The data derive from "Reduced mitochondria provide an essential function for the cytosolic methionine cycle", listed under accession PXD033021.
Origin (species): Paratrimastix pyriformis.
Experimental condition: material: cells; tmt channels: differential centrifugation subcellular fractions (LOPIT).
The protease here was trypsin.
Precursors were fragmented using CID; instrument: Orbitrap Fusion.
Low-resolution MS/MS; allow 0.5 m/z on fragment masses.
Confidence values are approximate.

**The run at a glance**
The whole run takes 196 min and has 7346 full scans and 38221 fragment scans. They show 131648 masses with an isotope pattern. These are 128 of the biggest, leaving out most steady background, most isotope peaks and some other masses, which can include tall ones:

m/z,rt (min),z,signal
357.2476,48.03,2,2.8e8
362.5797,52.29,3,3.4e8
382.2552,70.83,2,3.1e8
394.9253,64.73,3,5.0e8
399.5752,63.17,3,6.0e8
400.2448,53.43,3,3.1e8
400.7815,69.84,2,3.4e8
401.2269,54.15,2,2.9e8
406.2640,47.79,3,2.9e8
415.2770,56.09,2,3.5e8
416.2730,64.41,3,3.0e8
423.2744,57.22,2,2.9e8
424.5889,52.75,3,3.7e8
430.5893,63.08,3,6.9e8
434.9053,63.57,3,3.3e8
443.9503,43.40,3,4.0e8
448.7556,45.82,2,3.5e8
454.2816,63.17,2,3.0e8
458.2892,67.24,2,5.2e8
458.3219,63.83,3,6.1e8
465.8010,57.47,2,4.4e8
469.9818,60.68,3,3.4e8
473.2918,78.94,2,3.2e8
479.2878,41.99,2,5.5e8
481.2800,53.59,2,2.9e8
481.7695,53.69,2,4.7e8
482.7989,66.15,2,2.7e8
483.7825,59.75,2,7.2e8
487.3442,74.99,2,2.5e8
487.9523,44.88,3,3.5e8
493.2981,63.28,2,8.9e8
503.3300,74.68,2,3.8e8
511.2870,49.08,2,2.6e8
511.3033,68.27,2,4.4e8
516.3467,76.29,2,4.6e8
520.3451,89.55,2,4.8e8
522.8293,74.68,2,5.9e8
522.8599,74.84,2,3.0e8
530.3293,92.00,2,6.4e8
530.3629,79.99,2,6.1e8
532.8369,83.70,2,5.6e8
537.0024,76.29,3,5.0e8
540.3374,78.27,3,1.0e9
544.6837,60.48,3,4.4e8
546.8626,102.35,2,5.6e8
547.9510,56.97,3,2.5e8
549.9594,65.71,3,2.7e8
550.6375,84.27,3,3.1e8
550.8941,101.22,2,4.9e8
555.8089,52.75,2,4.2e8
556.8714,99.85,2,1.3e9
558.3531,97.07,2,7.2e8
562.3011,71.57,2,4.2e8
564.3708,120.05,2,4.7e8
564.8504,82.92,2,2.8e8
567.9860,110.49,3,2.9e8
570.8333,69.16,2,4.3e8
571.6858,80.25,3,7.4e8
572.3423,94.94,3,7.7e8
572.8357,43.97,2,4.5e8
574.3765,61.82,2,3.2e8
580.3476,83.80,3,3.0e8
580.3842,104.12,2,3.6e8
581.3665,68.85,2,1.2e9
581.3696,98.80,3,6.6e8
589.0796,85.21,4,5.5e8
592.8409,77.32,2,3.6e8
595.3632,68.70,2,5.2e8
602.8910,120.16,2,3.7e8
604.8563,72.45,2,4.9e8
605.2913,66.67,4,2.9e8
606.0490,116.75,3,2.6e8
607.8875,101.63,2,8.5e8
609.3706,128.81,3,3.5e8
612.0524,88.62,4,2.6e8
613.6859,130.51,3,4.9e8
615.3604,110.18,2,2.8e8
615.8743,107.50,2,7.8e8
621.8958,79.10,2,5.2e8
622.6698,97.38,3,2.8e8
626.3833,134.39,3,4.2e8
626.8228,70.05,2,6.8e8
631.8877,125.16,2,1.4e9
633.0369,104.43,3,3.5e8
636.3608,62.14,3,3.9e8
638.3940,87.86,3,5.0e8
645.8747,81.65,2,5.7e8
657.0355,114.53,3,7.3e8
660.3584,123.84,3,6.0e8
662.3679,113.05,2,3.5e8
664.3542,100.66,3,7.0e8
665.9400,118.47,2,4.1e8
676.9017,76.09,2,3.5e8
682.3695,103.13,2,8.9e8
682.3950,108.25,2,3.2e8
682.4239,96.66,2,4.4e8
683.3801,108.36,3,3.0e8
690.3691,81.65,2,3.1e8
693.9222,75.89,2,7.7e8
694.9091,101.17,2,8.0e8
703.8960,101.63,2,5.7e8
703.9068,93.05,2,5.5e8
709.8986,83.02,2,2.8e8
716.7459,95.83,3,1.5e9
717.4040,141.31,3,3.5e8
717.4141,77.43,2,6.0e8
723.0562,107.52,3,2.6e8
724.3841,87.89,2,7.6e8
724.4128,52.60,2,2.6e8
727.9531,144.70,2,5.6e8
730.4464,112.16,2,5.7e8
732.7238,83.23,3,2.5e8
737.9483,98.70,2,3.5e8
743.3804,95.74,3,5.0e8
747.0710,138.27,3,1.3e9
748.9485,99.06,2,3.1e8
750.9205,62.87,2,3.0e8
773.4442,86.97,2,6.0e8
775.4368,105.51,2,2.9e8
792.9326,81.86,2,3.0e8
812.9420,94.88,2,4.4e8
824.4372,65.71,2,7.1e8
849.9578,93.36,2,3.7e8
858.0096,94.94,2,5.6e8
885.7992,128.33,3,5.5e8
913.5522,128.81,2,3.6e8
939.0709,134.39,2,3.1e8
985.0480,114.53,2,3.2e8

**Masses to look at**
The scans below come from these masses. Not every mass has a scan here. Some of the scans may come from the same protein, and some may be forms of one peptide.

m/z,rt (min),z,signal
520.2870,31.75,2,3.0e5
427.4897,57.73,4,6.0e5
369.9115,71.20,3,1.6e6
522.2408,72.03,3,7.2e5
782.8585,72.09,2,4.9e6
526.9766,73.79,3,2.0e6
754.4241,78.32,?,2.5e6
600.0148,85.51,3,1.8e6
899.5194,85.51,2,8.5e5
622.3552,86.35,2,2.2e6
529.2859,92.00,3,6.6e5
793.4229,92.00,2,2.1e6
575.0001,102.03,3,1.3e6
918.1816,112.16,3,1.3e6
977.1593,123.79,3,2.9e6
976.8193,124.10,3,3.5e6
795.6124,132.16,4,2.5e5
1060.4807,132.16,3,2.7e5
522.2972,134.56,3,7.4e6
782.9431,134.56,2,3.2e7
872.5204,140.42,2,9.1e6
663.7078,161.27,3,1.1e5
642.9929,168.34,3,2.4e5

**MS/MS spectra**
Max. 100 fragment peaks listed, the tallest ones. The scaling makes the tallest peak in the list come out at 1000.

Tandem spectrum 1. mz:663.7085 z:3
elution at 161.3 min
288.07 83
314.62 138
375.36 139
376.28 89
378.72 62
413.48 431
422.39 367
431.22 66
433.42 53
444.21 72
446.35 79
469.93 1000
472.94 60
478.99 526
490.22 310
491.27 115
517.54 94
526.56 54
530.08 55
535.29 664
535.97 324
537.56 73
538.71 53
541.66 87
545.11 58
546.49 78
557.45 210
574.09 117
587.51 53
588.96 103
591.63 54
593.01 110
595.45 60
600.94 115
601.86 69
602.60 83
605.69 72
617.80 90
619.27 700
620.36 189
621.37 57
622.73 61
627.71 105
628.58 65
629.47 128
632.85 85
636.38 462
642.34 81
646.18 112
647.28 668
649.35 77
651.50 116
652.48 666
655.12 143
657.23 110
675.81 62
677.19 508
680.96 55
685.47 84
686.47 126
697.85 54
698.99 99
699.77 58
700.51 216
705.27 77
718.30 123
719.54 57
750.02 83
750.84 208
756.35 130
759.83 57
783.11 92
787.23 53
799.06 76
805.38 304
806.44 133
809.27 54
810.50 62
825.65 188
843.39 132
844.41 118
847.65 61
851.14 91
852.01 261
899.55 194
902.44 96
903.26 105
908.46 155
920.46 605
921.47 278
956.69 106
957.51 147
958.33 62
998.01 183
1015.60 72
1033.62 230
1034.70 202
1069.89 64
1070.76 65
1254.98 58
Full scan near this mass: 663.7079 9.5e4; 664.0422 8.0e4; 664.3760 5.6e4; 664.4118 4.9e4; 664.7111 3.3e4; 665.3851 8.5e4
Leading candidate: [TMT6plex]-TIIAQSLIDSVEDSLR
Match confidence: 0.99
Other candidates: -
From: Uncharacterized protein (PAPYR_13159, A0ABQ8U493)
Explained peaks:
* 288.07 = y2 +LR
* 375.36 = y3 +S
* 490.22 = y4 +D
* 619.27 = y5 +E
* 718.30 = y6 +V
* 805.38 = y7 +S
* 920.46 = y8 +D
* 1033.62 = y9 +I
* 517.54 = y9²⁺
* 574.09 = y10²⁺ +L
* 617.80 = y11²⁺ +S
* 444.21 = b2 +[TMT6plex]-TI
* 557.45 = b3 +I
* 756.35 = b5 +AQ
* 422.39 = b6²⁺ +S
* 956.69 = b7 +L
* 478.99 = b7²⁺
* 535.29 = b8²⁺ +I
* 593.01 = b9²⁺ +D
* 636.38 = b10²⁺ +S
* 908.46 = b15²⁺
* 902.44 = y8-H2O
* 677.19 = b11-H2O²⁺
* 799.06 = b13-H2O²⁺
* 491.27 = y4+i
* 620.36 = y5+i
* 806.44 = y7+i
* 921.47 = y8+i

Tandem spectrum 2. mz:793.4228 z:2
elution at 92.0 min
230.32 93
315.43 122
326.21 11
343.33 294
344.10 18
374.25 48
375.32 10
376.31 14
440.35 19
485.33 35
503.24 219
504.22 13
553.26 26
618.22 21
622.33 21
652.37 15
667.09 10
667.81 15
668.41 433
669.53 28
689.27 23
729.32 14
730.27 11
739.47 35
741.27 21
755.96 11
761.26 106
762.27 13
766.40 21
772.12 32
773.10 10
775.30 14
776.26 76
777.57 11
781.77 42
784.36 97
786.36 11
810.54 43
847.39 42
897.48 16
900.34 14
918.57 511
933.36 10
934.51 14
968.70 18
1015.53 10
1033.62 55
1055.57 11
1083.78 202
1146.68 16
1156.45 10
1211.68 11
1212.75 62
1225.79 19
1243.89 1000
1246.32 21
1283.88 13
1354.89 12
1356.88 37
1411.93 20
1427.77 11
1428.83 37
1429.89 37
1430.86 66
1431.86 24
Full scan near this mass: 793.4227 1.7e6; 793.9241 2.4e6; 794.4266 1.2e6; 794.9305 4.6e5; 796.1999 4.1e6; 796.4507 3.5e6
Leading candidate: [TMT6plex]-LPLDAASADEAAGR
Match confidence: 0.99
Other candidates: -
From: Hect e3 ubiquitin (PAPYR_5611, A0ABQ8UHC6)
Explained peaks:
* 374.25 = y4
* 503.24 = y5 +E
* 618.22 = y6 +D
* 689.27 = y7 +A
* 776.26 = y8 +S
* 847.39 = y9 +A
* 918.57 = y10 +A
* 1033.62 = y11 +D
* 1243.89 = y13 +PL
* 622.33 = y13²⁺
* 343.33 = b1 +[TMT6plex]-L
* 553.26 = b3 +PL
* 668.41 = b4 +D
* 739.47 = b5 +A
* 810.54 = b6 +A
* 1083.78 = b9 +SAD
* 1212.75 = b10 +E
* 485.33 = y5-H2O
* 315.43 = a1
* 784.36 = p-H2O²⁺
* 375.32 = y4+i
* 504.22 = y5+i
* 669.53 = b4+i

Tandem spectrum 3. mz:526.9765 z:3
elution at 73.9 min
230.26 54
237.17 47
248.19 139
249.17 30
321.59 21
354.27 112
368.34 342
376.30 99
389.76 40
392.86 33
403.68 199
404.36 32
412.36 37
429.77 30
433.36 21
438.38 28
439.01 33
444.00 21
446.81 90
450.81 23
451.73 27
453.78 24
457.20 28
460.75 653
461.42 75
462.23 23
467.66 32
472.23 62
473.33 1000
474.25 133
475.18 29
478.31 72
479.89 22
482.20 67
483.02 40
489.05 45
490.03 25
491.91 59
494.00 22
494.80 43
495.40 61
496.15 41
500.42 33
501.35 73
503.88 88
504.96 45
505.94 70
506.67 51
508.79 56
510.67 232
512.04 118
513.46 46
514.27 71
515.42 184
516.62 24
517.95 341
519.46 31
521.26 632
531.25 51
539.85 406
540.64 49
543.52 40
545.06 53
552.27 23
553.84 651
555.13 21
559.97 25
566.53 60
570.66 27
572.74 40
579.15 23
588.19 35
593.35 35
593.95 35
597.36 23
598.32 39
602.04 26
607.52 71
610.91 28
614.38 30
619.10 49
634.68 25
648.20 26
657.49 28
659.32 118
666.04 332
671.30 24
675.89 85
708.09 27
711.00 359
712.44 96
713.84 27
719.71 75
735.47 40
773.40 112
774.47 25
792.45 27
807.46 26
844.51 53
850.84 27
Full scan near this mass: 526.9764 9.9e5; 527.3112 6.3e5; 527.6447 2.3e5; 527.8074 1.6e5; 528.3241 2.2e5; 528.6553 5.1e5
Leading candidate: [TMT6plex]-LTGPHANWPK[TMT6plex]
Match confidence: 0.99
Other candidates: -
From: Hect e3 ubiquitin (PAPYR_5611, A0ABQ8UHC6)
Explained peaks:
* 376.30 = y1 +K[TMT6plex]
* 473.33 = y2 +P
* 659.32 = y3 +W
* 773.40 = y4 +N
* 844.51 = y5 +A
* 539.85 = y7²⁺ +PH
* 501.35 = b3 +[TMT6plex]-LTG
* 598.32 = b4 +P
* 735.47 = b5 +H
* 368.34 = b5²⁺
* 403.68 = b6²⁺ +A
* 460.75 = b7²⁺ +N
* 553.84 = b8²⁺ +W
* 521.26 = p-H2O³⁺
* 474.25 = y2+i
* 774.47 = y4+i

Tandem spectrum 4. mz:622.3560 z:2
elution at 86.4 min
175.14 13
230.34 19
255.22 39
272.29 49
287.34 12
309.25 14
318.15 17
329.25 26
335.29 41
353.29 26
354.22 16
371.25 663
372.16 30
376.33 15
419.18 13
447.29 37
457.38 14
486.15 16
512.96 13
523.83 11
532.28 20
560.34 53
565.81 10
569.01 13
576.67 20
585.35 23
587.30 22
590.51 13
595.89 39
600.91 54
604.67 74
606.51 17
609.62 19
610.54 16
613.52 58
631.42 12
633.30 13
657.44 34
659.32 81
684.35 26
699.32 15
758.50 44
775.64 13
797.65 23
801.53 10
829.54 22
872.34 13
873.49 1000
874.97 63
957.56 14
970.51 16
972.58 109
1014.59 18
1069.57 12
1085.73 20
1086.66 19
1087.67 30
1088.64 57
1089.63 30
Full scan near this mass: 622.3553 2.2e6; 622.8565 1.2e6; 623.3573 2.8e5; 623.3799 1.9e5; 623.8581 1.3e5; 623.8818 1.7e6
Leading candidate: [TMT6plex]-GC[Carbamidomethyl]LVVDVPR
Match confidence: 0.99
Other candidates: -
From: Hect e3 ubiquitin (PAPYR_5611, A0ABQ8UHC6)
Explained peaks:
* 272.29 = y2 +PR
* 371.25 = y3 +V
* 585.35 = y5 +VD
* 684.35 = y6 +V
* 797.65 = y7 +L
* 447.29 = b2 +[TMT6plex]-GC[Carbamidomethyl]
* 560.34 = b3 +L
* 659.32 = b4 +V
* 758.50 = b5 +V
* 873.49 = b6 +D
* 972.58 = b7 +V
* 255.22 = y2-NH3
* 353.29 = y3-H2O
* 613.52 = p-H2O²⁺
* 372.16 = y3+i

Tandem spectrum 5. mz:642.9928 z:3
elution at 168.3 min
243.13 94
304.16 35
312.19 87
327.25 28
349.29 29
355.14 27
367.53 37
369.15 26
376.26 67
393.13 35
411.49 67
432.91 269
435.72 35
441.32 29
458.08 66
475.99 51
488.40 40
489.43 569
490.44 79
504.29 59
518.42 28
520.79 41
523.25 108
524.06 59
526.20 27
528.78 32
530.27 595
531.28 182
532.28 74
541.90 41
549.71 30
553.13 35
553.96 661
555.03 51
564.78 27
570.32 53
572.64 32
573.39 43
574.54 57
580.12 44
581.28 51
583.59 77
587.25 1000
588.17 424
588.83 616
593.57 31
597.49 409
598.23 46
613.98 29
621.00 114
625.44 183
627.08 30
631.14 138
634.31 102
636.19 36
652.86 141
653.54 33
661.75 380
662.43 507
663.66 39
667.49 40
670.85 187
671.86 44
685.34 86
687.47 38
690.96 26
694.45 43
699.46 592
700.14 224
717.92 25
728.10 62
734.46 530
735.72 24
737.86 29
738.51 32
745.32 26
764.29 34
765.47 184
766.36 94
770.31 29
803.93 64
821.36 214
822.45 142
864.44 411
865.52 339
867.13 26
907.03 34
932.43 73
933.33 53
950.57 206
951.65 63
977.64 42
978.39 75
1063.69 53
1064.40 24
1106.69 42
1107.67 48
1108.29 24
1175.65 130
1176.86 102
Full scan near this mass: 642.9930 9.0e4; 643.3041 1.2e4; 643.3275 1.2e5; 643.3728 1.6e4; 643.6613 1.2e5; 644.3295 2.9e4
Leading candidate: [TMT6plex]-MFWAVLESFGPEER
Match confidence: 0.99
Other candidates: -
From: Hect e3 ubiquitin (PAPYR_5611, A0ABQ8UHC6)
Explained peaks:
* 304.16 = y2 +ER
* 530.27 = y4 +PE
* 587.25 = y5 +G
* 734.46 = y6 +F
* 821.36 = y7 +S
* 950.57 = y8 +E
* 694.45 = b3 +[TMT6plex]-MFW
* 765.47 = b4 +A
* 864.44 = b5 +V
* 977.64 = b6 +L
* 489.43 = b6²⁺
* 1106.69 = b7 +E
* 553.96 = b7²⁺
* 597.49 = b8²⁺ +S
* 670.85 = b9²⁺ +F
* 699.46 = b10²⁺ +G
* 523.25 = y9-H2O²⁺
* 1175.65 = b8-H2O
* 661.75 = b9-H2O²⁺
* 432.91 = b5²⁺ or y3
* 531.28 = y4+i
* 588.17 = y5+i
* 766.36 = b4+i
* 822.45 = y7+i
* 951.65 = y8+i

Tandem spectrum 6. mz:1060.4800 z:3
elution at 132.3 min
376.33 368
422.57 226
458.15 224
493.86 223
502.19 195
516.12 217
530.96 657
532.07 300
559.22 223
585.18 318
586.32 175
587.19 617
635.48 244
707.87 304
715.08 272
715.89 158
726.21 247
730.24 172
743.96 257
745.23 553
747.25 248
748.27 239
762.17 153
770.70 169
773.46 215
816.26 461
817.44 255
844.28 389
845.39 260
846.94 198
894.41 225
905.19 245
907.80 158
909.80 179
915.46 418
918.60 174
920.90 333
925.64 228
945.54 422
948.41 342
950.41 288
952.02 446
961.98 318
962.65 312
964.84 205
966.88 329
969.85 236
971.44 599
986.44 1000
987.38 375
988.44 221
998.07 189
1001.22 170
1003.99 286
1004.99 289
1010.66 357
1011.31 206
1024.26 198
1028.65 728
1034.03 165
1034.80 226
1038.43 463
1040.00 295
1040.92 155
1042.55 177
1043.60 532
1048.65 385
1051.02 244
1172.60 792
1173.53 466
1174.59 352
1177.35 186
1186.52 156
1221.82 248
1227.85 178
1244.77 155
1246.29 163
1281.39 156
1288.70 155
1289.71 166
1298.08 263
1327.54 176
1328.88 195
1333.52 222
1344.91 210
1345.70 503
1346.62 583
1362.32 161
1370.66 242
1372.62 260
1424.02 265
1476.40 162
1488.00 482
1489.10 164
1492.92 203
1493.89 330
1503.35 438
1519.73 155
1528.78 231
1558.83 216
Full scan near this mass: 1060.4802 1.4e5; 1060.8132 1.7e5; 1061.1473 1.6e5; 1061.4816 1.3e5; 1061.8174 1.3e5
Leading candidate: [TMT6plex]-NLEEEAAADAEDAEFGDLPFAC[Carbamidomethyl]HIC[Carbamidomethyl]R
Match confidence: 0.99
Other candidates: -
From: RING finger protein (PAPYR_6009, A0ABQ8UGF1)
Explained peaks:
* 585.18 = y4
* 745.23 = y5 +C[Carbamidomethyl]
* 816.26 = y6 +A
* 530.96 = y8²⁺ +PF
* 1345.70 = y11 +GDL
* 846.94 = y14²⁺ +AEF
* 1362.32 = y24²⁺
* 915.46 = b6
* 986.44 = b7 +A
* 1172.60 = b9 +AD
* 1372.62 = b11 +AE
* 1558.83 = b13 +DA
* 1003.99 = b17²⁺
* 1503.35 = b25²⁺
* 1327.54 = y11-H2O
* 844.28 = b14²⁺ or b5
* 1288.70 = y10 or y23-H2O²⁺
* 817.44 = y6+i
* 987.38 = b7+i

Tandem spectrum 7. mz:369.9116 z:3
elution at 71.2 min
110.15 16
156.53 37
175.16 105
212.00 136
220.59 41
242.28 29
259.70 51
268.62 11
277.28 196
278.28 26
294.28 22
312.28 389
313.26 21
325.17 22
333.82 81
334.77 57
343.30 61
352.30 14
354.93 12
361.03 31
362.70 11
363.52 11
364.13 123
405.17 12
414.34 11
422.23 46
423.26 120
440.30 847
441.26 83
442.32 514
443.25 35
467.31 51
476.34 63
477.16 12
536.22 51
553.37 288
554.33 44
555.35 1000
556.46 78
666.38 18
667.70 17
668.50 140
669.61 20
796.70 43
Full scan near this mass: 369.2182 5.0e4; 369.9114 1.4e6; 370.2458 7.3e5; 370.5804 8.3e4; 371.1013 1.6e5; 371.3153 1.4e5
Leading candidate: [TMT6plex]-LVLLQHR
Match confidence: 0.99
Other candidates: -
From: Hect e3 ubiquitin (PAPYR_5611, A0ABQ8UHC6)
Explained peaks:
* 175.16 = y1 +R
* 312.28 = y2 +H
* 440.30 = y3 +Q
* 220.59 = y3²⁺
* 553.37 = y4 +L
* 277.28 = y4²⁺
* 333.82 = y5²⁺ +L
* 343.30 = b1 +[TMT6plex]-L
* 442.32 = b2 +V
* 555.35 = b3 +L
* 668.50 = b4 +L
* 796.70 = b5 +Q
* 467.31 = b6²⁺ +H
* 294.28 = y2-H2O
* 422.23 = y3-H2O
* 423.26 = y3-NH3
* 364.13 = p-H2O³⁺
* 110.15 = H immonium
* 441.26 = y3+i
* 443.25 = b2+i
* 554.33 = y4+i
* 556.46 = b3+i
* 669.61 = b4+i

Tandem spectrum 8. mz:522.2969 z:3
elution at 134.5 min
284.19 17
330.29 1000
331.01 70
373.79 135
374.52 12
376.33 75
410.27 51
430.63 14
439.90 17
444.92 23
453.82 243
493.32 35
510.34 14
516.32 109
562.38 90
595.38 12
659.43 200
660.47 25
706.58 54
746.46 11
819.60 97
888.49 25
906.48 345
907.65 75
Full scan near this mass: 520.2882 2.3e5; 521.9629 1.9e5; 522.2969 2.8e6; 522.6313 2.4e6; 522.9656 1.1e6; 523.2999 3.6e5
Leading candidate: [TMT6plex]-FDVDLSPWK[TMT6plex]
Match confidence: 0.99
Other candidates: -
From: SWIB/MDM2 and DEK domain protein (PAPYR_3864, A0ABQ8UNX2)
Explained peaks:
* 376.33 = y1 +K[TMT6plex]
* 562.38 = y2 +W
* 659.43 = y3 +P
* 330.29 = y3²⁺
* 746.46 = y4 +S
* 373.79 = y4²⁺
* 706.58 = b4
* 819.60 = b5 +L
* 410.27 = b5²⁺
* 906.48 = b6 +S
* 453.82 = b6²⁺
* 888.49 = b6-H2O
* 444.92 = b6-H2O²⁺
* 493.32 = b7-H2O²⁺
* 516.32 = p-H2O³⁺
* 660.47 = y3+i
* 907.65 = b6+i

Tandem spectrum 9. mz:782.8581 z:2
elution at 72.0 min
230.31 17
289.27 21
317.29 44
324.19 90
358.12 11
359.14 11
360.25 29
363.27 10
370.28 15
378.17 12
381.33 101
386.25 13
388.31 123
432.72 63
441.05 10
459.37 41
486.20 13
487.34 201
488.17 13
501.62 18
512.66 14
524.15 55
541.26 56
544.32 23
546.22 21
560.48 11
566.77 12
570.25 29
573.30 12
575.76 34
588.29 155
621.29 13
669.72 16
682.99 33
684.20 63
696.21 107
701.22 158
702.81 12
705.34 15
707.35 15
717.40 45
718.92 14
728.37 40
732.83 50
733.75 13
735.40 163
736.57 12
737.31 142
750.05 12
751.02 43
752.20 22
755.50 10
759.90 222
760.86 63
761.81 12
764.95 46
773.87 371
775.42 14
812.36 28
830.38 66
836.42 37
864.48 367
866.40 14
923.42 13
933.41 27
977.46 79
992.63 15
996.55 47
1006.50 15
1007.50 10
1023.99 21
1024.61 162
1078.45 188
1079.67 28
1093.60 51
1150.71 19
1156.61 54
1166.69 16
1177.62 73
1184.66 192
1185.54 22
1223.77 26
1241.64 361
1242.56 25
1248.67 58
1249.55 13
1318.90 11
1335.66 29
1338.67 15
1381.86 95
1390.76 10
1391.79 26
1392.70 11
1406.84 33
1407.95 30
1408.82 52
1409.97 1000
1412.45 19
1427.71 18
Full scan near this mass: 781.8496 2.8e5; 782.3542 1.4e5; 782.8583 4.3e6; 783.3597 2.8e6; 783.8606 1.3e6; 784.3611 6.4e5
Leading candidate: [TMT6plex]-SAVTFEC[Carbamidomethyl]C[Carbamidomethyl]GPAH
Match confidence: 0.99
Other candidates: -
From: ABM domain-containing protein (PAPYR_4513, A0ABQ8URU5)
Explained peaks:
* 324.19 = y3 +PAH
* 381.33 = y4 +G
* 541.26 = y5 +C[Carbamidomethyl]
* 701.22 = y6 +C[Carbamidomethyl]
* 830.38 = y7 +E
* 977.46 = y8 +F
* 1078.45 = y9 +T
* 1177.62 = y10 +V
* 1248.67 = y11 +A
* 317.29 = b1 +[TMT6plex]-S
* 388.31 = b2 +A
* 487.34 = b3 +V
* 588.29 = b4 +T
* 735.40 = b5 +F
* 864.48 = b6 +E
* 1024.61 = b7 +C[Carbamidomethyl]
* 1184.66 = b8 +C[Carbamidomethyl]
* 1241.64 = b9 +G
* 1409.97 = b11 +PA
* 812.36 = y7-H2O
* 717.40 = b5-H2O
* 1223.77 = b9-H2O
* 1391.79 = b11-H2O
* 289.27 = a1
* 360.25 = a2
* 459.37 = a3
* 996.55 = a7
* 1156.61 = a8
* 1381.86 = a11
* 773.87 = p-H2O²⁺
* 488.17 = b3+i
* 736.57 = b5+i
* 1185.54 = b8+i
* 1242.56 = b9+i
* 1249.55 = y11+i
* 1392.70 = b11-H2O+i

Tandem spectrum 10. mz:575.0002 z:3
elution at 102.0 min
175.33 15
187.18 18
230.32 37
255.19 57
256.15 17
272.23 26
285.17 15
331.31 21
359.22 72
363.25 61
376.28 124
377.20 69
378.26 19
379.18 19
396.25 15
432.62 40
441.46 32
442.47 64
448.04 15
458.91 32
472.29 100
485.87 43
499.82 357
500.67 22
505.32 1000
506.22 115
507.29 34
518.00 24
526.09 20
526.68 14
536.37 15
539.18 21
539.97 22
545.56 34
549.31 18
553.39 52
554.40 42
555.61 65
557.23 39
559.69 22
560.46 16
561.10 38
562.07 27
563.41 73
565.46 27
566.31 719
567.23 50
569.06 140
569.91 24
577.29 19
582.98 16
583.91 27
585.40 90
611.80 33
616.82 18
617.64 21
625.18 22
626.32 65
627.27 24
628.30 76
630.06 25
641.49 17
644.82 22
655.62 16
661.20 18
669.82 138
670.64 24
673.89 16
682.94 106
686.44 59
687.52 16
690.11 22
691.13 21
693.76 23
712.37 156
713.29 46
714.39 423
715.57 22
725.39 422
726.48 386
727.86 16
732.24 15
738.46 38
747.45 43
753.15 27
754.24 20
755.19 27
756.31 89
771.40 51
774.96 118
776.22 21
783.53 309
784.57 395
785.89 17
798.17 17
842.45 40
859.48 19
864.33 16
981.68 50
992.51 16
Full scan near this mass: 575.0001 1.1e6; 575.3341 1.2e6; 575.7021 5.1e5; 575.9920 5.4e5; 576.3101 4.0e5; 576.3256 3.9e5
Leading candidate: [TMT6plex]-ELLEGARPWGLPR
Match confidence: 0.99
Other candidates: -
From: Hect e3 ubiquitin (PAPYR_5611, A0ABQ8UHC6)
Explained peaks:
* 272.23 = y2 +PR
* 628.30 = y5 +WGL
* 725.39 = y6 +P
* 363.25 = y6²⁺
* 505.32 = y9²⁺ +GAR
* 626.32 = y11²⁺ +LE
* 682.94 = y12²⁺ +L
* 359.22 = b1 +[TMT6plex]-E
* 472.29 = b2 +L
* 585.40 = b3 +L
* 714.39 = b4 +E
* 771.40 = b5 +G
* 842.45 = b6 +A
* 499.82 = b7²⁺ +R
* 669.82 = b10²⁺ +PWG
* 774.96 = b12²⁺ +LP
* 255.19 = y2-NH3
* 331.31 = a1
* 569.06 = p-H2O³⁺
* 715.57 = b4+i

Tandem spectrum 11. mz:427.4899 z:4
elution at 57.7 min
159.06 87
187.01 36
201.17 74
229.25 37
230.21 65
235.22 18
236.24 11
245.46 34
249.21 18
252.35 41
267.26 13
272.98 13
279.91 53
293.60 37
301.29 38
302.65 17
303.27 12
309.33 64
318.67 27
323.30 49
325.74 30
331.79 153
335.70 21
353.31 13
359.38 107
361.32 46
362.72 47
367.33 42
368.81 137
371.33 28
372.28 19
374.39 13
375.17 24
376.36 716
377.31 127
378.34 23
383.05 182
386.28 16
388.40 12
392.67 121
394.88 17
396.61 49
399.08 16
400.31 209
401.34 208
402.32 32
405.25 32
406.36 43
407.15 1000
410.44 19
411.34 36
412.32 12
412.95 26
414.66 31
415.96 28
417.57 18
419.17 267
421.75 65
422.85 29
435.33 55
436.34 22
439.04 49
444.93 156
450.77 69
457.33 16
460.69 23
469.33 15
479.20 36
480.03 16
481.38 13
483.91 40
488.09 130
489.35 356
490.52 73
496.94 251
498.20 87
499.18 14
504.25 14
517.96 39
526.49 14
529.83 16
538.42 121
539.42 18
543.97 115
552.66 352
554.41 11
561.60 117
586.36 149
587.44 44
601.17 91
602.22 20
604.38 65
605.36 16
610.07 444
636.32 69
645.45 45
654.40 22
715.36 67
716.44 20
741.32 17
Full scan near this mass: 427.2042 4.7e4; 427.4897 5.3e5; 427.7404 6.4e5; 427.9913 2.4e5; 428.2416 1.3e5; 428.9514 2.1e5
Leading candidate: [TMT6plex]-AVWEHNHDLK[TMT6plex]
Match confidence: 0.99
Other candidates: -
From: Hect e3 ubiquitin (PAPYR_5611, A0ABQ8UHC6)
Explained peaks:
* 376.36 = y1 +K[TMT6plex]
* 489.35 = y2 +L
* 604.38 = y3 +D
* 496.94 = y6²⁺ +HNH
* 331.79 = y6³⁺
* 561.60 = y7²⁺ +E
* 301.29 = b1 +[TMT6plex]-A
* 400.31 = b2 +V
* 586.36 = b3 +W
* 715.36 = b4 +E
* 552.66 = b7²⁺ +HNH
* 610.07 = b8²⁺ +D
* 407.15 = b8³⁺
* 444.93 = b9³⁺ +L
* 368.81 = b7³⁺ or y7-H2O³⁺
* 159.06 = W immonium
* 377.31 = y1+i
* 490.52 = y2+i
* 605.36 = y3+i
* 716.44 = b4+i

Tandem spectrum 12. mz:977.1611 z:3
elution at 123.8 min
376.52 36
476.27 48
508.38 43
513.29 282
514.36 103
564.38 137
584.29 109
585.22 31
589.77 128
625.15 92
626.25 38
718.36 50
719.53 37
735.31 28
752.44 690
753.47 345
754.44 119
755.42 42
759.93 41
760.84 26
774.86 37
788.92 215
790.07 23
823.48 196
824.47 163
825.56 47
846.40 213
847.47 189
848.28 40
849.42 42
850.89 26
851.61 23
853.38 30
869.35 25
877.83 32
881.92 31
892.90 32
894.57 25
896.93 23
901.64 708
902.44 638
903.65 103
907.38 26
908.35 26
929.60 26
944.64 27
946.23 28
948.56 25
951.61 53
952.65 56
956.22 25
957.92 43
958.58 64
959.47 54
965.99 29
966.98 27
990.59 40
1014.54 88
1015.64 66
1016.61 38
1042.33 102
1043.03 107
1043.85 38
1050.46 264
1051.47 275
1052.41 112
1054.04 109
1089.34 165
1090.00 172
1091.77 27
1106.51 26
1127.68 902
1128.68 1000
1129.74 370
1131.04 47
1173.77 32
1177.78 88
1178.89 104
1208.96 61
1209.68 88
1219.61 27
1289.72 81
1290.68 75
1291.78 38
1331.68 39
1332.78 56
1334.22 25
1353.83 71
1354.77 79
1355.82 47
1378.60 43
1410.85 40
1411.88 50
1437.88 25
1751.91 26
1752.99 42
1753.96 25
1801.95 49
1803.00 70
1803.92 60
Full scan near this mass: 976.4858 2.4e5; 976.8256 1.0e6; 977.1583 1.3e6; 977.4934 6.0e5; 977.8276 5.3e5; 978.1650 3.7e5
Leading candidate: [TMT6plex]-MDLEQPALPEGPEDPEGAAPAAPQLR as its M+1 isotope
Match confidence: 0.98
Other candidates: -
From: Hect e3 ubiquitin (PAPYR_5611, A0ABQ8UHC6)
Explained peaks:
* 513.29 = y4
* 584.29 = y5 +A
* 752.44 = y7 +PA
* 823.48 = y8 +A
* 894.57 = y9 +A
* 951.61 = y10 +G
* 1177.78 = y12 +PE
* 759.93 = y15²⁺ +PED
* 1801.95 = y18 +PEG
* 901.64 = y18²⁺
* 957.92 = y19²⁺ +L
* 1042.33 = y21²⁺ +PA
* 476.27 = b2 +[TMT6plex]-MD
* 718.36 = b4 +LE
* 846.40 = b5 +Q
* 1014.54 = b7 +PA
* 1127.68 = b8 +L
* 564.38 = b8²⁺
* 1353.83 = b10 +PE
* 1410.85 = b11 +G
* 1751.91 = b14 +PED
* 1089.34 = b19²⁺
* 1128.68 = b20-H2O²⁺
* 514.36 = y4+i
* 585.22 = y5+i
* 753.47 = y7+i
* 1015.64 = b7+i

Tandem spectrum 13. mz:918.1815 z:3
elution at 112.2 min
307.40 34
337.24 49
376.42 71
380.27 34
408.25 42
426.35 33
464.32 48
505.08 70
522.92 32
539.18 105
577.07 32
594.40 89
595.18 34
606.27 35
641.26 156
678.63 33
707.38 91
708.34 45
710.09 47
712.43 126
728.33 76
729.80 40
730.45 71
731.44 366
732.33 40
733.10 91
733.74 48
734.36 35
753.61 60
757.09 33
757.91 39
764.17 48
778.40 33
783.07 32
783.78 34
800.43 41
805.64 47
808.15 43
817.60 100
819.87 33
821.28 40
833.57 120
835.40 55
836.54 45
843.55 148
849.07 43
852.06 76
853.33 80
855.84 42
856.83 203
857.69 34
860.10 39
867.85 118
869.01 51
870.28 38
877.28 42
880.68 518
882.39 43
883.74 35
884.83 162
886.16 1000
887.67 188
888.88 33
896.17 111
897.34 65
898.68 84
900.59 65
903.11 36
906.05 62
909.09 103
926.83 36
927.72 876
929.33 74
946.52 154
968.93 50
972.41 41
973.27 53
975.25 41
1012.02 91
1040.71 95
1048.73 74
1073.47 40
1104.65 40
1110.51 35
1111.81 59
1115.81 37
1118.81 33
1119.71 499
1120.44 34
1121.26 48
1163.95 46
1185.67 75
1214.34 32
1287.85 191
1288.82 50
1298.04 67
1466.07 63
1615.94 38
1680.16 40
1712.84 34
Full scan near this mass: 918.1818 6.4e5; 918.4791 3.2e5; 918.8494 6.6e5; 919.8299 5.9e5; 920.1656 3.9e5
Leading candidate: [TMT6plex]-ATPAAPAAPAAPAPAADALPVPEEK[TMT6plex]
Match confidence: 0.99
Other candidates: -
From: SWIB/MDM2 and DEK domain protein (PAPYR_3864, A0ABQ8UNX2)
Explained peaks:
* 376.42 = y1 +K[TMT6plex]
* 731.44 = y4 +PEE
* 927.72 = y6 +PV
* 1040.71 = y7 +L
* 1111.81 = y8 +A
* 1466.07 = y12
* 733.74 = y12²⁺
* 817.60 = y14²⁺ +PA
* 853.33 = y15²⁺ +A
* 641.26 = b5
* 880.68 = b8 +PAA
* 1048.73 = b10 +PA
* 1119.71 = b11 +A
* 1287.85 = b13 +PA
* 764.17 = b16²⁺ +PAA
* 856.83 = b18²⁺ +DA
* 1012.02 = b21²⁺ +LPV
* 732.33 = y4+i
* 1288.82 = b13+i

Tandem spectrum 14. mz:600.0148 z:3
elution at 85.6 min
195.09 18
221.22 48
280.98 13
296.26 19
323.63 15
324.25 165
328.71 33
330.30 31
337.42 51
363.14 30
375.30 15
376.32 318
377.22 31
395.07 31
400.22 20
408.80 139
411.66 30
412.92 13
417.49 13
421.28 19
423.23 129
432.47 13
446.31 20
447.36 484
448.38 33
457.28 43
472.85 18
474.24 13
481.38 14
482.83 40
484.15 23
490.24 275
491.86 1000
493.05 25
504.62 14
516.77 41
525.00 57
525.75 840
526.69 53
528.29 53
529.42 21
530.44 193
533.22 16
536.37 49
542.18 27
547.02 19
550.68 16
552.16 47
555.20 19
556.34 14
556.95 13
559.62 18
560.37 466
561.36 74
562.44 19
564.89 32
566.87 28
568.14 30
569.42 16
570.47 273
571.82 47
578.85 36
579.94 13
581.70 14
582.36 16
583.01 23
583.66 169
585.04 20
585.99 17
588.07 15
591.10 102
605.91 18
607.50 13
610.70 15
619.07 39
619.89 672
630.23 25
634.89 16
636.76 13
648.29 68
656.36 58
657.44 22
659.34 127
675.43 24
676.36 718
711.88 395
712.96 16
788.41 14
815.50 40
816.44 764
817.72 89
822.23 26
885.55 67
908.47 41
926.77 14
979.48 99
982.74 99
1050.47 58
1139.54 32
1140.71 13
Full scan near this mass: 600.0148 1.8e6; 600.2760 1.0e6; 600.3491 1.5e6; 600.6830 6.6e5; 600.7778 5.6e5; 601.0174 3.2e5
Leading candidate: [TMT6plex]-AVQQC[Carbamidomethyl]PPEVLAK[TMT6plex]
Match confidence: 0.99
Other candidates: -
From: Hect e3 ubiquitin (PAPYR_5611, A0ABQ8UHC6)
Explained peaks:
* 376.32 = y1 +K[TMT6plex]
* 447.36 = y2 +A
* 560.37 = y3 +L
* 659.34 = y4 +V
* 330.30 = y4²⁺
* 885.55 = y6 +PE
* 982.74 = y7 +P
* 491.86 = y7²⁺
* 571.82 = y8²⁺ +C[Carbamidomethyl]
* 528.29 = b3 +[TMT6plex]-AVQ
* 656.36 = b4 +Q
* 816.44 = b5 +C[Carbamidomethyl]
* 408.80 = b5²⁺
* 457.28 = b6²⁺ +P
* 1139.54 = b8 +PE
* 570.47 = b8²⁺
* 619.89 = b9²⁺ +V
* 676.36 = b10²⁺ +L
* 711.88 = b11²⁺ +A
* 377.22 = y1+i
* 529.42 = b3+i
* 657.44 = b4+i
* 1140.71 = b8+i

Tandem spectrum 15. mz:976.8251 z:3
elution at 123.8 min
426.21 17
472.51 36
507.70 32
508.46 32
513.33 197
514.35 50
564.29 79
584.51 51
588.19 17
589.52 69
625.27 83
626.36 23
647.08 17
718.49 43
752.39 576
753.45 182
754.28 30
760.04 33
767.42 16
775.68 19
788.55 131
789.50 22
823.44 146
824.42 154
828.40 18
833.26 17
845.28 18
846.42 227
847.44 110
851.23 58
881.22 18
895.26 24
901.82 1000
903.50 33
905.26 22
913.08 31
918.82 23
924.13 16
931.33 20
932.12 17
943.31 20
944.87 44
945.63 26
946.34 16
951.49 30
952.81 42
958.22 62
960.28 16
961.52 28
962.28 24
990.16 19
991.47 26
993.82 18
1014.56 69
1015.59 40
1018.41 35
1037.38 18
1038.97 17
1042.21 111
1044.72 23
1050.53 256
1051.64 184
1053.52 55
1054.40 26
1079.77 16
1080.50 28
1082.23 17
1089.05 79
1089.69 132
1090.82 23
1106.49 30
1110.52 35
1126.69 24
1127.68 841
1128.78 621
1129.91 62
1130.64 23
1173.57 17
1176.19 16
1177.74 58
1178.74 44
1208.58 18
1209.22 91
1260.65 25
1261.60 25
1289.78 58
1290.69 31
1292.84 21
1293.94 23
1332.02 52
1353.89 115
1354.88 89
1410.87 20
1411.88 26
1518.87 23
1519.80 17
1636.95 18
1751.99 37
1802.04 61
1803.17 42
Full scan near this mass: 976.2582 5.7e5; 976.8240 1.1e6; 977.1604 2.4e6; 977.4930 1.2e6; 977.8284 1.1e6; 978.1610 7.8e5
Leading candidate: [TMT6plex]-MDLEQPALPEGPEDPEGAAPAAPQLR
Match confidence: 0.99
Other candidates: -
From: Hect e3 ubiquitin (PAPYR_5611, A0ABQ8UHC6)
Explained peaks:
* 513.33 = y4
* 584.51 = y5 +A
* 752.39 = y7 +PA
* 823.44 = y8 +A
* 951.49 = y10 +GA
* 1177.74 = y12 +PE
* 1292.84 = y13 +D
* 1518.87 = y15 +PE
* 760.04 = y15²⁺
* 788.55 = y16²⁺ +G
* 1802.04 = y18 +PE
* 901.82 = y18²⁺
* 958.22 = y19²⁺ +L
* 1042.21 = y21²⁺ +PA
* 718.49 = b4
* 846.42 = b5 +Q
* 1014.56 = b7 +PA
* 1127.68 = b8 +L
* 1353.89 = b10 +PE
* 1751.99 = b14
* 1053.52 = b18²⁺
* 1089.05 = b19²⁺ +A
* 1110.52 = b8-NH3
* 514.35 = y4+i
* 753.45 = y7+i
* 847.44 = b5+i
* 1015.59 = b7+i
* 1128.78 = b8+i
* 1178.74 = y12+i
* 1354.88 = b10+i
* 1519.80 = y15+i
* 1803.17 = y18+i

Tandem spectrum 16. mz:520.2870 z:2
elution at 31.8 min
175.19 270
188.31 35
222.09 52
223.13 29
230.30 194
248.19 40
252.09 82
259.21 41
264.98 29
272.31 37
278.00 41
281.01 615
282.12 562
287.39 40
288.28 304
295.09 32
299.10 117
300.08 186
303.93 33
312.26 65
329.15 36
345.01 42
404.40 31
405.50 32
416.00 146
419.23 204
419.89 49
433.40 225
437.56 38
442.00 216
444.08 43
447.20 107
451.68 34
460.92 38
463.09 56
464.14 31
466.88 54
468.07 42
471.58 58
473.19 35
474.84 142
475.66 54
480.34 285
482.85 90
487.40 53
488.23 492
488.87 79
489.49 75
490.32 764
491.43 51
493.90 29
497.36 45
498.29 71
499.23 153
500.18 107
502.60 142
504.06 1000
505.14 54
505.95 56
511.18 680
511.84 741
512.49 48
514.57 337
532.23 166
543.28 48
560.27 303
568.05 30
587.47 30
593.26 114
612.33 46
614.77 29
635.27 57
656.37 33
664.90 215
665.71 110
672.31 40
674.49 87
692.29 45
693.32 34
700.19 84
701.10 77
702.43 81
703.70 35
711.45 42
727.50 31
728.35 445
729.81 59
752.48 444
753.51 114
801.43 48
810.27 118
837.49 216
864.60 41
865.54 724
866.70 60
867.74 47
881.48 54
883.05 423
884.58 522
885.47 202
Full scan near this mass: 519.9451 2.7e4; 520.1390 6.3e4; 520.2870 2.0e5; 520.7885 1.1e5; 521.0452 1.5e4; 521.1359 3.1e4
Leading candidate: [TMT6plex]-GC[Carbamidomethyl]LPAHR
Match confidence: 0.90
Other candidates: -
From: Hect e3 ubiquitin (PAPYR_5611, A0ABQ8UHC6)
Explained peaks:
* 175.19 = y1 +R
* 312.26 = y2 +H
* 480.34 = y4 +PA
* 593.26 = y5 +L
* 287.39 = b1 +[TMT6plex]-G
* 447.20 = b2 +C[Carbamidomethyl]
* 560.27 = b3 +L
* 728.35 = b5 +PA
* 865.54 = b6 +H
* 433.40 = b6²⁺
* 259.21 = a1
* 419.23 = a2
* 532.23 = a3
* 837.49 = a6
* 511.18 = p-H2O²⁺
* 866.70 = b6+i

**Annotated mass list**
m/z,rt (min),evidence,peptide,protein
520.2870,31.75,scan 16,[TMT6plex]-GC[Carbamidomethyl]LPAHR,Hect e3 ubiquitin (A0ABQ8UHC6)
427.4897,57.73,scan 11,[TMT6plex]-AVWEHNHDLK[TMT6plex],Hect e3 ubiquitin (A0ABQ8UHC6)
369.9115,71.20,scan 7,[TMT6plex]-LVLLQHR,Hect e3 ubiquitin (A0ABQ8UHC6)
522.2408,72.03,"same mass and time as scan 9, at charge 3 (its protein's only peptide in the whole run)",[TMT6plex]-SAVTFEC[Carbamidomethyl]C[Carbamidomethyl]GPAH,ABM domain-containing protein (A0ABQ8URU5) (rests on one peptide)
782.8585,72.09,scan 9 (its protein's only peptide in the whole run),[TMT6plex]-SAVTFEC[Carbamidomethyl]C[Carbamidomethyl]GPAH,ABM domain-containing protein (A0ABQ8URU5) (rests on one peptide)
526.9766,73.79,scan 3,[TMT6plex]-LTGPHANWPK[TMT6plex],Hect e3 ubiquitin (A0ABQ8UHC6)
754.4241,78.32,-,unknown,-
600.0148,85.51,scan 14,[TMT6plex]-AVQQC[Carbamidomethyl]PPEVLAK[TMT6plex],Hect e3 ubiquitin (A0ABQ8UHC6)
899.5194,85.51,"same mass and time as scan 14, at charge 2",[TMT6plex]-AVQQC[Carbamidomethyl]PPEVLAK[TMT6plex],Hect e3 ubiquitin (A0ABQ8UHC6)
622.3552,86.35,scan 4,[TMT6plex]-GC[Carbamidomethyl]LVVDVPR,Hect e3 ubiquitin (A0ABQ8UHC6)
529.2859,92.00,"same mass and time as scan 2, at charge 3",[TMT6plex]-LPLDAASADEAAGR,Hect e3 ubiquitin (A0ABQ8UHC6)
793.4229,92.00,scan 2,[TMT6plex]-LPLDAASADEAAGR,Hect e3 ubiquitin (A0ABQ8UHC6)
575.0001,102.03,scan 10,[TMT6plex]-ELLEGARPWGLPR,Hect e3 ubiquitin (A0ABQ8UHC6)
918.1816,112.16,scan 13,[TMT6plex]-ATPAAPAAPAAPAPAADALPVPEEK[TMT6plex],SWIB/MDM2 and DEK domain protein (A0ABQ8UNX2)
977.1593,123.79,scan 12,[TMT6plex]-MDLEQPALPEGPEDPEGAAPAAPQLR as its M+1 isotope,Hect e3 ubiquitin (A0ABQ8UHC6)
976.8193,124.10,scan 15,[TMT6plex]-MDLEQPALPEGPEDPEGAAPAAPQLR,Hect e3 ubiquitin (A0ABQ8UHC6)
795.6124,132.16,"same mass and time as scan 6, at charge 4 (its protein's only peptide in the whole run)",[TMT6plex]-NLEEEAAADAEDAEFGDLPFAC[Carbamidomethyl]HIC[Carbamidomethyl]R,RING finger protein (A0ABQ8UGF1) (rests on one peptide)
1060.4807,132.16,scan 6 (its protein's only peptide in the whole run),[TMT6plex]-NLEEEAAADAEDAEFGDLPFAC[Carbamidomethyl]HIC[Carbamidomethyl]R,RING finger protein (A0ABQ8UGF1) (rests on one peptide)
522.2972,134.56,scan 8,[TMT6plex]-FDVDLSPWK[TMT6plex],SWIB/MDM2 and DEK domain protein (A0ABQ8UNX2)
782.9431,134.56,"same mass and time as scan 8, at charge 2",[TMT6plex]-FDVDLSPWK[TMT6plex],SWIB/MDM2 and DEK domain protein (A0ABQ8UNX2)
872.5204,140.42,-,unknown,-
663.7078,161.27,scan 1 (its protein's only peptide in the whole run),[TMT6plex]-TIIAQSLIDSVEDSLR,Uncharacterized protein (A0ABQ8U493) (rests on one peptide)
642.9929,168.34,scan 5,[TMT6plex]-MFWAVLESFGPEER,Hect e3 ubiquitin (A0ABQ8UHC6)

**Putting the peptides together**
- Scans 2, 3, 4, 5, 7, 10, 11, 12, 14, 15 and 16: 10 peptides of Hect e3 ubiquitin (PAPYR_5611, A0ABQ8UHC6). These scans cover residues 510-519, 688-701, 933-942, 1047-1059, 1097-1103, 1797-1822, 2677-2683, 2951-2959, 3141-3152 and 3570-3583 of its 3787 residues.
- Scans 8 and 13: 2 peptides of SWIB/MDM2 and DEK domain protein (PAPYR_3864, A0ABQ8UNX2). These scans cover residues 17-41 and 71-79 of its 299 residues.